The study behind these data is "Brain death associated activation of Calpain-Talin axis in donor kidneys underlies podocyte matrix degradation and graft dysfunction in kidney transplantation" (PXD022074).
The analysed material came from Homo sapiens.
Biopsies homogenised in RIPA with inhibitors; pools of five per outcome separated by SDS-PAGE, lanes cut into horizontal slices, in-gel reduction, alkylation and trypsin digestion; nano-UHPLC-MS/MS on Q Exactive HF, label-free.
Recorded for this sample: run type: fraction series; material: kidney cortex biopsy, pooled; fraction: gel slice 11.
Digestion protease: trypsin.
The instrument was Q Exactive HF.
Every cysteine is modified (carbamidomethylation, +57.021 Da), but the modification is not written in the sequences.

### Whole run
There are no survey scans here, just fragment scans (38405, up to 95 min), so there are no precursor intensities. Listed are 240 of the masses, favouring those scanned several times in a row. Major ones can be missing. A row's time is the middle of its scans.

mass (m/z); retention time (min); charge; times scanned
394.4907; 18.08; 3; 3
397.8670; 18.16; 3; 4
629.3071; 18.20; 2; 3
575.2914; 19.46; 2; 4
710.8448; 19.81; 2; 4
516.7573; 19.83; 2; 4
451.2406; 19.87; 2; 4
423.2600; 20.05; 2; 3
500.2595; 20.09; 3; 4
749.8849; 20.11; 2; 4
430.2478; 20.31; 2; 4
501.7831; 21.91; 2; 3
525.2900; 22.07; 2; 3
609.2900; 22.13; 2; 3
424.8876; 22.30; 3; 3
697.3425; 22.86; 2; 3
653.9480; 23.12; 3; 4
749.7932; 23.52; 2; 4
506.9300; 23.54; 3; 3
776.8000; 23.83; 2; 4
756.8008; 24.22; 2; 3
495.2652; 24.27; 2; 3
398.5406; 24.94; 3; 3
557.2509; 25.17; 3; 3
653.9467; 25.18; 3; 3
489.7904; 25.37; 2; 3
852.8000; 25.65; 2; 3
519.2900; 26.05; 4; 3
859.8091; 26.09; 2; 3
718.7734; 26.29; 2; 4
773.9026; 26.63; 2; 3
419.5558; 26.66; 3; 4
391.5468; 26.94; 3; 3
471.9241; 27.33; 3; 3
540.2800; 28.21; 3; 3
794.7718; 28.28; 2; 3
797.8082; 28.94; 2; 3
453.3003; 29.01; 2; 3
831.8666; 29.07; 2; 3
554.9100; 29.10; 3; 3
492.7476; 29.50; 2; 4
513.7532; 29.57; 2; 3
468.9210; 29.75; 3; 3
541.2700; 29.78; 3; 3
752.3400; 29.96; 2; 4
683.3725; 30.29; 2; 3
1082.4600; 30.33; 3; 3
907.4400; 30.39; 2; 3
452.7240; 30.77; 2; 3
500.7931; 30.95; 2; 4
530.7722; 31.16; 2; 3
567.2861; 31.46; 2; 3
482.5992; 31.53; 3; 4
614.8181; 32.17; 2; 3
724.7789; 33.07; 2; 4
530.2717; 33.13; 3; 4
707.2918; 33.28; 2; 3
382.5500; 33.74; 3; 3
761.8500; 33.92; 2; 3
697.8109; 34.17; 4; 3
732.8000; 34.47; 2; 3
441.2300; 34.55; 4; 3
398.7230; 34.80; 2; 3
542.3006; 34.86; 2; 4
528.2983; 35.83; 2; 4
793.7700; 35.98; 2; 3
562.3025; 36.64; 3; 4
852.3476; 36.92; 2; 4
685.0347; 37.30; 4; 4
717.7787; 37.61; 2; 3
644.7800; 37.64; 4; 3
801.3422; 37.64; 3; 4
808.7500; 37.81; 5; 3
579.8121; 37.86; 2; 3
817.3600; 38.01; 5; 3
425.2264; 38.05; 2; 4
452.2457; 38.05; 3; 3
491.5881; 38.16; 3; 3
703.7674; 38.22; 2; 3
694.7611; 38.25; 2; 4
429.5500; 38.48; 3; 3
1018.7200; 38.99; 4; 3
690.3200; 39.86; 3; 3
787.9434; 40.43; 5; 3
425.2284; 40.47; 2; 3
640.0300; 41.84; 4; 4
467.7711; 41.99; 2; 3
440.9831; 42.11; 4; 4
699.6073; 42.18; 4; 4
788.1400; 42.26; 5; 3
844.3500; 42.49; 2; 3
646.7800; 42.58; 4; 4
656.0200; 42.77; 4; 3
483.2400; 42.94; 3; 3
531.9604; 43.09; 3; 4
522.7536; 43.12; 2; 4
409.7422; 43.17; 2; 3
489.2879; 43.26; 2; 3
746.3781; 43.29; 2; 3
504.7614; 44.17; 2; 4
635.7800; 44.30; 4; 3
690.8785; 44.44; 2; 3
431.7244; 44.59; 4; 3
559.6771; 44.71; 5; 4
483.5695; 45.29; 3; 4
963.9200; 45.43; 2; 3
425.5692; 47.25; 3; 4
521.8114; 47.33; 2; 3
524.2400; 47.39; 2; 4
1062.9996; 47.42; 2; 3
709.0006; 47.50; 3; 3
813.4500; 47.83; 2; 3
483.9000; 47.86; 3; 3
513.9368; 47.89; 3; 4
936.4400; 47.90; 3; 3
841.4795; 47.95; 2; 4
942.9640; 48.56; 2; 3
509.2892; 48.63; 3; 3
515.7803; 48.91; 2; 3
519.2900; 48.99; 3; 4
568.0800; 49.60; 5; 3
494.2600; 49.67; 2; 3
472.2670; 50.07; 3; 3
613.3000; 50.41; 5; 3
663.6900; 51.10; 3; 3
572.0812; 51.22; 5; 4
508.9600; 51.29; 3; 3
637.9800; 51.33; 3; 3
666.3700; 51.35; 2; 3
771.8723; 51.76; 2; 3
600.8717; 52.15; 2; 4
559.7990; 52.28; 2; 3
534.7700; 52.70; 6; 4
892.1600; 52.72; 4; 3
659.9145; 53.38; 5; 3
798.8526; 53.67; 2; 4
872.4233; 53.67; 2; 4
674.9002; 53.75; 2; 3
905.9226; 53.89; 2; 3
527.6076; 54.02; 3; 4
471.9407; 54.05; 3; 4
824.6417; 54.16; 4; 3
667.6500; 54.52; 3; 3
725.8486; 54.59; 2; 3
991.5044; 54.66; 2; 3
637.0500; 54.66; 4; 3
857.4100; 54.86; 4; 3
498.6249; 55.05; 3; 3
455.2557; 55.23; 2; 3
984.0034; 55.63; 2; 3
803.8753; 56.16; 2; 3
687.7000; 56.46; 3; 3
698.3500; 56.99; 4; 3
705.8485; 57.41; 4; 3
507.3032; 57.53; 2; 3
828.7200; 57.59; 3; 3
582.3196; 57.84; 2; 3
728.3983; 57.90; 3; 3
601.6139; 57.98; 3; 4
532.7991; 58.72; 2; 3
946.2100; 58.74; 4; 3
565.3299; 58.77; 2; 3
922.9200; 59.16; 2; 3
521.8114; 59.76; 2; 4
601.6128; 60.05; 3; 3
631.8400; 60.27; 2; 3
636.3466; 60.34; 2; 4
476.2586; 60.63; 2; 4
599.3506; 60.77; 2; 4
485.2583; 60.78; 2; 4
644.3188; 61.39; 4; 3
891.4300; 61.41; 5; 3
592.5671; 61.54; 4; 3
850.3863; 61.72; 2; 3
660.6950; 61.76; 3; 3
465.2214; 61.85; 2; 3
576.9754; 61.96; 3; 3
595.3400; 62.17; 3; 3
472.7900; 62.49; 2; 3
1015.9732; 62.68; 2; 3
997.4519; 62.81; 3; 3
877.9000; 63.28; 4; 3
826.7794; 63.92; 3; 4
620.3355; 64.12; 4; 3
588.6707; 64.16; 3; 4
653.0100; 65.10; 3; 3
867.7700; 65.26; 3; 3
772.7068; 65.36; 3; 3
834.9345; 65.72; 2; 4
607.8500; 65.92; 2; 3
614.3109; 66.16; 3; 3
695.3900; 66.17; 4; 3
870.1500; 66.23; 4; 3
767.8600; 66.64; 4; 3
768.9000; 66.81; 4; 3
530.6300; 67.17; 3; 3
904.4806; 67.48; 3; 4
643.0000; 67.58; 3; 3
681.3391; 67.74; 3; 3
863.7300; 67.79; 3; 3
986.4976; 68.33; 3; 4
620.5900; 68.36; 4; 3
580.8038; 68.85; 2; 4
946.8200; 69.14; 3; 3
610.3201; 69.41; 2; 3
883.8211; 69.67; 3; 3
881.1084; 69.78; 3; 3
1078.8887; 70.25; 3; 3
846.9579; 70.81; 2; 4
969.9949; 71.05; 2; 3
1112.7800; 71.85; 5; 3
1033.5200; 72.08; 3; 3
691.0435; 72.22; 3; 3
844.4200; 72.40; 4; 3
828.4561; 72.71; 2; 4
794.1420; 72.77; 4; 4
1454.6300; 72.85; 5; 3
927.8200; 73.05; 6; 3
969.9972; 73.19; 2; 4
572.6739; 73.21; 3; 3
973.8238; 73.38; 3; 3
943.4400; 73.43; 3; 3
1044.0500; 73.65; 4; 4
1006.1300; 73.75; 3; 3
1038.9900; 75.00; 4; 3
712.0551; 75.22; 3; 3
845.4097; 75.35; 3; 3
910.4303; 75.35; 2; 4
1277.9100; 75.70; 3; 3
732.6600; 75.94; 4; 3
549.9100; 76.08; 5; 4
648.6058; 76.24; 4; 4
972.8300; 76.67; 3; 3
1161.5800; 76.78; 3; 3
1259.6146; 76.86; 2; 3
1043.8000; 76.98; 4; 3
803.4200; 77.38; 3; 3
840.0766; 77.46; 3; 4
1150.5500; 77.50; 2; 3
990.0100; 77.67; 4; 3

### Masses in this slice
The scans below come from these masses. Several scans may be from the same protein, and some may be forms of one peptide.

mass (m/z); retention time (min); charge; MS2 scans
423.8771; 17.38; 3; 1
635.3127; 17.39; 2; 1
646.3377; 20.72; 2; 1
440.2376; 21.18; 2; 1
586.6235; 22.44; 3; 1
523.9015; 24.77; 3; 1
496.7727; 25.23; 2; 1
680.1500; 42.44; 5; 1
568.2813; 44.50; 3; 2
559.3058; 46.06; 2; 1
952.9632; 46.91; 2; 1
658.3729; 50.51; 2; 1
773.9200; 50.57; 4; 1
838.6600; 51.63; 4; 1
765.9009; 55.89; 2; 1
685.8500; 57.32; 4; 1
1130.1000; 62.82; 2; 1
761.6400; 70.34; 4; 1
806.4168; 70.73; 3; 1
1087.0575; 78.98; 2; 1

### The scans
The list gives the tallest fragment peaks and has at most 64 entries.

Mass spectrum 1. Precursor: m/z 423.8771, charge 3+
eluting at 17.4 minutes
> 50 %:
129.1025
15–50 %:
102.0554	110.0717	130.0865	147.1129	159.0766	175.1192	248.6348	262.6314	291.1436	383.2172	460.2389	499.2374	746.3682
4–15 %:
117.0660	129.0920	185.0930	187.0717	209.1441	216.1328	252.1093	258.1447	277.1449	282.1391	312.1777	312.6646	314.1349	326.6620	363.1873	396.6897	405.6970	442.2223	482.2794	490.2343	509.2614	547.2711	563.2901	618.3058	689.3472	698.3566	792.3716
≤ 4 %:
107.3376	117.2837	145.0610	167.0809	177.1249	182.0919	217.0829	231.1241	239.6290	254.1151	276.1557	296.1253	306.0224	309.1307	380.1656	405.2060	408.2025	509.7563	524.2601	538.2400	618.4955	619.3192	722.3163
Identified fragments:
imm. E	102.06
imm. H	110.07
a2	117.07
y1-H2O	129.10
y1-NH3	130.09
b2	145.06
y1	147.11
internal-AS	159.08
internal-SP-H2O	167.08
internal-SP	185.09
internal-SK	216.13
internal-SE	217.08
internal-GGH	252.11
y2-H2O	258.14
b6^2	262.63
y2	276.16
b7-H2O^2	282.14
b7^2	291.14
internal-PSE-H2O	296.13
internal-GGHG	309.13
internal-PSE	314.13
b8^2	326.66
y3	363.19
b10-H2O^2	396.69
b10^2	405.70
y9^2	442.22
y4	460.24
y11-H2O^2	490.23
y11^2	499.24
b6	524.26
y5	547.27
y12^2	563.29
y6	618.31
y7	689.35
y8	746.37
b10-H2O	792.37
Ranking: {"GSKGGHGAASPSEK": "99%"}
Source protein: Cytoskeleton-associated protein 4 (CKAP4, Q07065)

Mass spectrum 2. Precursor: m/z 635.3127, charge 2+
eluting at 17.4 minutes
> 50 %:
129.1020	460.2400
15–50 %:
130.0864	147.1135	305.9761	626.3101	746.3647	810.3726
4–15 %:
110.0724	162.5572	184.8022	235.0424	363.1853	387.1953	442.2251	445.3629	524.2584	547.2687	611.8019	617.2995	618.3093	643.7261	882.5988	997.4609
Same neutral mass as scan 1, at another charge and at about the same time. The peaks in common include that scan's b6, y1, y3, y4, y5, y6, y8 and y9^2.
Identified fragments:
imm. H	110.07
y1-H2O	129.10
y1-NH3	130.09
y1	147.11
y3	363.19
b5	387.20
y9^2	442.23
y4	460.24
b6	524.26
y5	547.27
y6	618.31
precursor-H2O^2	626.31
y8	746.36
b10	810.37
y11	997.46
Ranking: {"GSKGGHGAASPSEK": "99%"}
Source protein: Cytoskeleton-associated protein 4 (CKAP4, Q07065)

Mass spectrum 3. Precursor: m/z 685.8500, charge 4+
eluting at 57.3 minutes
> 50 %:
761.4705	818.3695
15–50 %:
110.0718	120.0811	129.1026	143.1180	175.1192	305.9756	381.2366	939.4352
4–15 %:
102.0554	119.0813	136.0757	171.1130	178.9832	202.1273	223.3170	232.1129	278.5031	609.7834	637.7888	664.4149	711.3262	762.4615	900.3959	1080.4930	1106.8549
Identified fragments:
imm. E	102.06
imm. H	110.07
imm. F	120.08
imm. Y	136.08
y1	175.12
y6^2	381.24
b10^2	637.79
y5	664.41
b11^2	711.33
y6	761.47
b13^2	818.37
b15^2	939.44
b8	1080.49
Ranking: {"MREYLCNLHGFVDIETPTLFKR at M+1": "90%"}
Source protein: Aspartate--tRNA ligase, mitochondrial (DARS2, Q6PI48)

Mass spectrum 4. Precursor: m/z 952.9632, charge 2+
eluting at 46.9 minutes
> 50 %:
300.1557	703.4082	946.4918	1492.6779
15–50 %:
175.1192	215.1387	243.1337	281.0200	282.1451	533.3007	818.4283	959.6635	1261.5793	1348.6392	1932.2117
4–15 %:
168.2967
Identified fragments:
y1	175.12
a2	215.14
b2	243.13
b3-H2O	282.15
b3	300.16
y5	533.30
y7	703.41
y8	818.43
y9	946.49
y12	1261.58
y13	1348.64
y15	1492.68
Ranking: {"LEGLGSSEADQDGLASTVR": "99%"}
Source protein: Cytoskeleton-associated protein 4 (CKAP4, Q07065)

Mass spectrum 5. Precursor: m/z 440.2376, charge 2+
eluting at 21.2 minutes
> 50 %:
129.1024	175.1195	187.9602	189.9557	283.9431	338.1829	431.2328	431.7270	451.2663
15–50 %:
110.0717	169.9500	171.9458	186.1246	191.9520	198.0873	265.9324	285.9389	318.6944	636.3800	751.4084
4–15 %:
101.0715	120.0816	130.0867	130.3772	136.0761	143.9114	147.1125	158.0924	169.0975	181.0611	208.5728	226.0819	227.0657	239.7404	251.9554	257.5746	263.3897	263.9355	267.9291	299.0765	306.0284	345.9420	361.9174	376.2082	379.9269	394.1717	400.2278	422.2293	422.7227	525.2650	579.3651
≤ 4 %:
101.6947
Identified fragments:
a1	101.07
imm. Y	136.08
y1-NH3	158.09
y1	175.12
internal-GK	186.12
b2-H2O	226.08
b2-NH3	227.07
y5^2	318.69
y2	338.18
y6^2	376.21
precursor-H2O^2	431.23
precursor-NH3^2	431.73
y3	451.27
b5-NH3	525.27
y4	579.37
y5	636.38
y6	751.41
Ranking: {"QDGKIYR": "99%"}
Source protein: Nuclear protein localization protein 4 homolog (NPLOC4, Q8TAT6)

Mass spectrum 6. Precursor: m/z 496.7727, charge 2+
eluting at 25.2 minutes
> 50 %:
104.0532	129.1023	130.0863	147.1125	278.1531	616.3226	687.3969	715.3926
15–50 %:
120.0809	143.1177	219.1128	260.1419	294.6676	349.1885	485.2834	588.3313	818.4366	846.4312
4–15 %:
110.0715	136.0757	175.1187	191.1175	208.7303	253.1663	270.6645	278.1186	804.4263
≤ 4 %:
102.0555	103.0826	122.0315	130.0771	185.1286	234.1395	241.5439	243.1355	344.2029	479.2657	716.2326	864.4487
Identified fragments:
imm. M	104.05
y1-H2O	129.10
y1-NH3	130.09
y1	147.11
b4-H2O^2	234.14
b2-NH3	253.17
y2-H2O	260.14
y2	278.15
b4	485.28
a5	588.33
b5	616.32
a6	687.40
b6	715.39
a7	818.44
b7	846.43
Ranking: {"LRSQMVMK": "95%"}
Source protein: Aspartate--tRNA ligase, mitochondrial (DARS2, Q6PI48)

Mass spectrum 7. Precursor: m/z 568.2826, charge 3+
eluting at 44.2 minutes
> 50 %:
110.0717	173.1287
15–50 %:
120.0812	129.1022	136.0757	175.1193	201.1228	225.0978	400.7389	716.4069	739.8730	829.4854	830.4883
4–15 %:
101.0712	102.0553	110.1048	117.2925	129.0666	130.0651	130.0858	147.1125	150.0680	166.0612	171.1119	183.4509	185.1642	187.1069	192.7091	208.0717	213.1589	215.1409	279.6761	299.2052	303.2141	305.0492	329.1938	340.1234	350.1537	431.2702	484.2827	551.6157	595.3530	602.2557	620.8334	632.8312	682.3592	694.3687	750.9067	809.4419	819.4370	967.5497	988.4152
Identified fragments:
imm. E	102.06
imm. H	110.07
imm. Y	136.08
y1	175.12
b2	225.10
y5^2	279.68
b3	340.12
y7^2	400.74
b5	602.26
y10^2	632.83
y11^2	682.36
y12^2	739.87
Ranking: {"SHDVYWDIEGAVRR": "99%"}
Source protein: GPI-anchor transamidase component PIGS (PIGS, Q96S52)

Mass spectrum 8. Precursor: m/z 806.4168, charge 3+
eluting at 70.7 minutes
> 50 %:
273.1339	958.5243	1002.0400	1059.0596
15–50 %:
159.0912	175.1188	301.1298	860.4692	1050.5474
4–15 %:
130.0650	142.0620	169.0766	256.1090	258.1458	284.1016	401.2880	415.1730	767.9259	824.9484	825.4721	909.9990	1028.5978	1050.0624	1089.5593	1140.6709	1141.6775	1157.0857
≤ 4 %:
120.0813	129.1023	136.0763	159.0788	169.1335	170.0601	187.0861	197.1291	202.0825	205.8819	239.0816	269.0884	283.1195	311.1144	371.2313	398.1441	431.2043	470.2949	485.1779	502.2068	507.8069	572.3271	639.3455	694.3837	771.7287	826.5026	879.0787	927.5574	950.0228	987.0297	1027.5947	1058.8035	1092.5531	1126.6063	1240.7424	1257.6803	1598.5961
Identified fragments:
imm. F	120.08
imm. W	159.09
internal-PV-CO	169.13
y1	175.12
internal-PV	197.13
internal-NS	202.08
a2	273.13
b2-H2O	283.12
b2-NH3	284.10
b2	301.13
b3-NH3	398.14
y3	401.29
b3	415.17
b4-NH3	485.18
b4	502.21
y8^2	507.81
y9^2	572.33
y11^2	694.38
y12^2	767.93
y13^2	824.95
y14^2	860.47
y15^2	910.00
y16-NH3^2	950.02
y16^2	958.52
y17^2	1002.04
y18-H2O^2	1050.06
y18-NH3^2	1050.55
y18^2	1059.06
Ranking: {"NWNSPVANFIMESQRLELIR": "99%"}
Source protein: Aspartate--tRNA ligase, mitochondrial (DARS2, Q6PI48)

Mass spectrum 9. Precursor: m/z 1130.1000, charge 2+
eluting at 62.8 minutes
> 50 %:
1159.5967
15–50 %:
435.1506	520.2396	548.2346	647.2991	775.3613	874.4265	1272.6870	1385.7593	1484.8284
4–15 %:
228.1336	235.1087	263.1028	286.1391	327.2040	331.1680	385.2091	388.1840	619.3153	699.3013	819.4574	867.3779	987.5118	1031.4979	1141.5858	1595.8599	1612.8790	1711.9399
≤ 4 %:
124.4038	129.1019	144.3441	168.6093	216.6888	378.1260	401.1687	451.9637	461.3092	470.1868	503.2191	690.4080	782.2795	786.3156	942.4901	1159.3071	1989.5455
Identified fragments:
y1-H2O	129.10
internal-VQ	228.13
a2	235.11
b2	263.10
internal-DGL	286.14
internal-VQV	327.20
b3	378.13
internal-DGLV	385.21
b4	435.15
y4	461.31
internal-PQDE	470.19
a5	520.24
b5	548.23
b6	647.30
y7	690.41
b7	775.36
y8	819.46
b8	874.43
b9	987.51
y11-H2O	1141.59
y11	1159.60
y12	1272.69
y13	1385.76
y14	1484.83
y15-NH3	1595.86
y15	1612.88
y16	1711.94
Ranking: {"DFDGLVQVIIPQDESAASVKK": "99%"}
Source protein: Aspartate--tRNA ligase, mitochondrial (DARS2, Q6PI48)

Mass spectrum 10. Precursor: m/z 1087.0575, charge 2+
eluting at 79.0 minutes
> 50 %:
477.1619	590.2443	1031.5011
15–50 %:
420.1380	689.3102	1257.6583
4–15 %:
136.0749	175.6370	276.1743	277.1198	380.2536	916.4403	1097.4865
Identified fragments:
a2	277.12
b3	420.14
b4	477.16
b5	590.24
b6	689.31
b8	916.44
y10	1031.50
y12	1257.66
Ranking: {"[Acetyl]-DFDGLVQVIIPQDESAASVK": "40%"}
Source protein: Aspartate--tRNA ligase, mitochondrial (DARS2, Q6PI48), if the peptide is right

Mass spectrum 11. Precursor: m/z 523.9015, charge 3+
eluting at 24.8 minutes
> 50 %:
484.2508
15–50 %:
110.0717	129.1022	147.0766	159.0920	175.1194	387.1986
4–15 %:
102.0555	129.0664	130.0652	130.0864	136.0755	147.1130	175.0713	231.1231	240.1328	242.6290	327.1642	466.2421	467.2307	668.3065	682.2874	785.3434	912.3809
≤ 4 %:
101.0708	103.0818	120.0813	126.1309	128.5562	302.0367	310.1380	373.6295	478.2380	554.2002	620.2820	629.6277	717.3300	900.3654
Identified fragments:
imm. E	102.06
imm. H	110.07
a2	147.08
imm. W	159.09
b2	175.07
y1	175.12
y4^2	242.63
internal-DPP	310.14
y3	387.20
y4-H2O	466.24
y4	484.25
internal-HDWD	554.20
b7	785.34
Ranking: {"SSTEKHDWDPPDR": "90%"}
Source protein: Sorbin and SH3 domain-containing protein 2 (SORBS2, O94875)

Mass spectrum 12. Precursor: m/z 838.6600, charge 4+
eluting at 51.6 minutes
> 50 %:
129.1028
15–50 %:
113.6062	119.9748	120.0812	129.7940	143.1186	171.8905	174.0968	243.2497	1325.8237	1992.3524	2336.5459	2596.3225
Identified fragments: no ion series assigned
Ranking: unassigned

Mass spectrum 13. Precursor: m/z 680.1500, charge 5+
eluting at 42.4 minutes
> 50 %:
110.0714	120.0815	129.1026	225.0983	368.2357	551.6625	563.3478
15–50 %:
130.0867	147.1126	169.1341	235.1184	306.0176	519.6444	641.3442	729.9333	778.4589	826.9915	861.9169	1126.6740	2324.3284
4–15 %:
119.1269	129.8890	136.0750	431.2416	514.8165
Identified fragments:
imm. H	110.07
imm. F	120.08
b2	225.10
internal-PH	235.12
y6^2	368.24
internal-PPHV	431.24
y9^2	514.82
y15^3	551.66
y10^2	563.35
y13^2	729.93
y14^2	778.46
y15^2	826.99
Ranking: {"SHSDN[Deamidated]SPNAFKDASSPVPPPHVPPPVPPLRPR at M+2": "25%", "SHSDNSPN[Deamidated]AFKDASSPVPPPHVPPPVPPLRPR at M+2": "25%", "SHSDNSPNAFKDASSPVPPPHVPPPVPPLRPR at M+3": "10%"}
Source protein: Sorbin and SH3 domain-containing protein 2 (SORBS2, O94875), if the peptide is right

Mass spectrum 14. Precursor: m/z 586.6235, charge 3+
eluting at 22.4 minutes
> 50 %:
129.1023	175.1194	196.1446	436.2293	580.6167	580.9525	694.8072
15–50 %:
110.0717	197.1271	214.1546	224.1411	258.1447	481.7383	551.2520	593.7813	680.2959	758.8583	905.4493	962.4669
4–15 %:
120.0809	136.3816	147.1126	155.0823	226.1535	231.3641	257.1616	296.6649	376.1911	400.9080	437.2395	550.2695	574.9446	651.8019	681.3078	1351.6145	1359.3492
Identified fragments:
imm. H	110.07
imm. F	120.08
internal-GP	155.08
y1	175.12
a2	214.15
b2-H2O	224.14
internal-PK	226.15
internal-KE	258.14
y4	436.23
y9^2	481.74
y10^2	550.27
y5	551.25
precursor-H2O^3	580.62
precursor-NH3^3	580.95
y11^2	593.78
y6	680.30
y13^2	694.81
y14^2	758.86
y8	905.45
y9	962.47
Ranking: {"QLKSDSHGPKEDGGFR": "99%"}
Source protein: Cytoskeleton-associated protein 4 (CKAP4, Q07065)

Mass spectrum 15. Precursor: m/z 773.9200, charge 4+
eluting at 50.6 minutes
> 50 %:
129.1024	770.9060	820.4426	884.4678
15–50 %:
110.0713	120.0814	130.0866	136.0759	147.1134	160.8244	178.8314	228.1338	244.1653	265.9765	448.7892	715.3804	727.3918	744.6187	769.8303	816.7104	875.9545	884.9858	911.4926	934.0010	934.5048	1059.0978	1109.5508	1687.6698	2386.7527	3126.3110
Identified fragments:
y1-H2O	129.10
y1-NH3	130.09
y1	147.11
internal-VQ	228.13
y2	244.17
b6	715.38
b13^2	727.39
y15^2	770.91
b15^2	820.44
y17-NH3^2	875.95
y17^2	884.47
b8	911.49
y18^2	934.00
y18^2+i	934.50
b10-H2O	1109.55
Ranking: {"KILCEAPVESVVQVSGTVISRPAGQENPK": "90%"}
Source protein: Aspartate--tRNA ligase, mitochondrial (DARS2, Q6PI48)

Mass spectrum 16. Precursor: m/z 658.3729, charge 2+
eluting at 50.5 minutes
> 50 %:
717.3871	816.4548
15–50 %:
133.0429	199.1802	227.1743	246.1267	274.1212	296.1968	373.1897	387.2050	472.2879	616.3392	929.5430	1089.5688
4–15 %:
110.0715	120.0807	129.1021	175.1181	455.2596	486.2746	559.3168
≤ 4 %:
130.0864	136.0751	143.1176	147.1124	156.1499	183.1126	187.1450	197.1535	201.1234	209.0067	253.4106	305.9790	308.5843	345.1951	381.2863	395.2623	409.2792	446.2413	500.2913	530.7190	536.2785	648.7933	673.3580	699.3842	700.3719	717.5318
Identified fragments:
imm. C(cam)	133.04
y1	175.12
internal-VT-H2O	183.11
a2	199.18
internal-VT	201.12
b2	227.17
internal-IC-CO	246.13
internal-IC	274.12
internal-CLV	373.19
b3	387.21
y4-NH3	455.26
y4	472.29
internal-ICLV	486.27
b4	500.29
y10-H2O^2	536.28
y5	559.32
y6	616.34
y7-H2O	699.38
y7	717.39
y8	816.45
y9	929.54
y10	1089.57
Ranking: {"LICLVTGSPSIR": "99%"}
Source protein: Aspartate--tRNA ligase, mitochondrial (DARS2, Q6PI48)

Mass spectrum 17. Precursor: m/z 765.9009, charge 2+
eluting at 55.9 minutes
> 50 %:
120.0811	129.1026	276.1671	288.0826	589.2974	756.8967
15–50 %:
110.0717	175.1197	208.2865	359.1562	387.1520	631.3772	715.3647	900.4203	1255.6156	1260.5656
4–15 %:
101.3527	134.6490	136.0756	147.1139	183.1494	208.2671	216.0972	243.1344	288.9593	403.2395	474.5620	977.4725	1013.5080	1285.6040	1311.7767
Identified fragments:
y1	175.12
y2	276.17
y5	631.38
precursor-H2O^2	756.90
b7	900.42
y8	977.47
b8	1013.51
Ranking: {"[Acetyl]-LRLECADLLETR": "30%"}
Source protein: Aspartate--tRNA ligase, mitochondrial (DARS2, Q6PI48), if the peptide is right

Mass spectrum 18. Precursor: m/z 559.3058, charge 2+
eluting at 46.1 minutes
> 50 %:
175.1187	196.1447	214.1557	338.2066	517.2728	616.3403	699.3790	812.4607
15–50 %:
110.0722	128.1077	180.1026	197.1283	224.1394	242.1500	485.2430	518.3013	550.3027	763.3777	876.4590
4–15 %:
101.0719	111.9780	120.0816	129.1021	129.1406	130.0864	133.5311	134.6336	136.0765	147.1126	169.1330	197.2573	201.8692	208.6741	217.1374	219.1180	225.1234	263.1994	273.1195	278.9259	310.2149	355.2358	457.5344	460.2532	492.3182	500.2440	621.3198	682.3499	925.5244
Identified fragments:
a1	101.07
y1	175.12
a2	214.16
b2-H2O	224.14
b2-NH3	225.12
b2	242.15
y2-NH3	273.12
b3-NH3	338.21
b3	355.24
y4	460.25
b4-NH3	485.24
y5-NH3	500.24
y5	517.27
precursor-H2O^2	550.30
y6	616.34
y7-CH4SO	699.38
y7	763.38
y8-CH4SO	812.46
y8	876.46
Ranking: {"QLLM[Oxidation]VGGLDR": "99%"}
Source protein: Aspartate--tRNA ligase, mitochondrial (DARS2, Q6PI48)

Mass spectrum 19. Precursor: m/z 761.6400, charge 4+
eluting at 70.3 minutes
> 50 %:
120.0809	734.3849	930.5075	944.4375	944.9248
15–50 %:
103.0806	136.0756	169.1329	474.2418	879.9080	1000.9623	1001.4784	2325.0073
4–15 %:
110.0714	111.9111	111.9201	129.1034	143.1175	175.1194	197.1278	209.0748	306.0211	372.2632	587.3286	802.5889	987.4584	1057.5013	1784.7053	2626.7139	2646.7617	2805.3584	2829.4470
Identified fragments:
imm. H	110.07
imm. F	120.08
internal-PV-CO	169.13
y1	175.12
internal-PV	197.13
y4	474.24
y5	587.33
y6	734.38
b15^2	879.91
y8	930.51
b16^2	944.44
b17^2	1000.96
b18^2	1057.50
Ranking: {"DIESIRNFAADHFNQEILPVFLNANR": "90%"}
Source protein: Aspartate--tRNA ligase, mitochondrial (DARS2, Q6PI48)

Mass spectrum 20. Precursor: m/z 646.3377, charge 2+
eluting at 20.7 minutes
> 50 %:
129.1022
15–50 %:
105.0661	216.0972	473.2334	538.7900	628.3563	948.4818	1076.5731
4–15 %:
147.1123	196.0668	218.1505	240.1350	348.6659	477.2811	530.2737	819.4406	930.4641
Identified fragments:
y1-H2O	129.10
y1	147.11
b2	216.10
y2	218.15
b4	473.23
y4	477.28
y9-NH3^2	530.27
y9^2	538.79
y7	819.44
y8-H2O	930.46
y8	948.48
y9	1076.57
Ranking: {"SQKEINDMKAK": "99%"}
Source protein: Cytoskeleton-associated protein 4 (CKAP4, Q07065)

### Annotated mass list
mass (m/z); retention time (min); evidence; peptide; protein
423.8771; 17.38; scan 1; GSKGGHGAASPSEK; CKAP4
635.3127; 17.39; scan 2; GSKGGHGAASPSEK; CKAP4
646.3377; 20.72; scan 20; SQKEINDMKAK; CKAP4
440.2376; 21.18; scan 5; QDGKIYR; NPLOC4
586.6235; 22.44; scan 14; QLKSDSHGPKEDGGFR; CKAP4
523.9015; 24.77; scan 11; SSTEKHDWDPPDR; SORBS2
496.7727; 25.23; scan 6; LRSQMVMK; DARS2
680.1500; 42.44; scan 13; SHSDN[Deamidated]SPNAFKDASSPVPPPHVPPPVPPLRPR at M+2 (only a guess); SORBS2, if the peptide is right
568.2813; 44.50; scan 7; SHDVYWDIEGAVRR; PIGS
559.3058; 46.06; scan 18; QLLM[Oxidation]VGGLDR; DARS2
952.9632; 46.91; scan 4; LEGLGSSEADQDGLASTVR; CKAP4
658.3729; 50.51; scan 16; LICLVTGSPSIR; DARS2
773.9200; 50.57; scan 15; KILCEAPVESVVQVSGTVISRPAGQENPK; DARS2
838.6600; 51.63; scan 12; unknown; -
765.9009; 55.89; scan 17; [Acetyl]-LRLECADLLETR (only a guess); DARS2, if the peptide is right
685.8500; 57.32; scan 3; MREYLCNLHGFVDIETPTLFKR at M+1; DARS2
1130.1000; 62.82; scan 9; DFDGLVQVIIPQDESAASVKK; DARS2
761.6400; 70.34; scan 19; DIESIRNFAADHFNQEILPVFLNANR; DARS2
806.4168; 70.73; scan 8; NWNSPVANFIMESQRLELIR; DARS2
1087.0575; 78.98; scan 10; [Acetyl]-DFDGLVQVIIPQDESAASVK (only a guess); DARS2, if the peptide is right

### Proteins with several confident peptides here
- Scans 1, 2, 4, 14 and 20: 4 peptides of Cytoskeleton-associated protein 4 (CKAP4, Q07065). These scans cover residues 8-21, 262-272, 379-394 and 455-473 of its 602 residues.
- Scans 3, 6, 8, 9, 15, 16, 18 and 19: 8 peptides of Aspartate--tRNA ligase, mitochondrial (DARS2, Q6PI48). These scans cover residues 85-133, 189-218, 248-257, 383-428 and 588-599 of its 645 residues. Scans 10 and 17 may belong here too.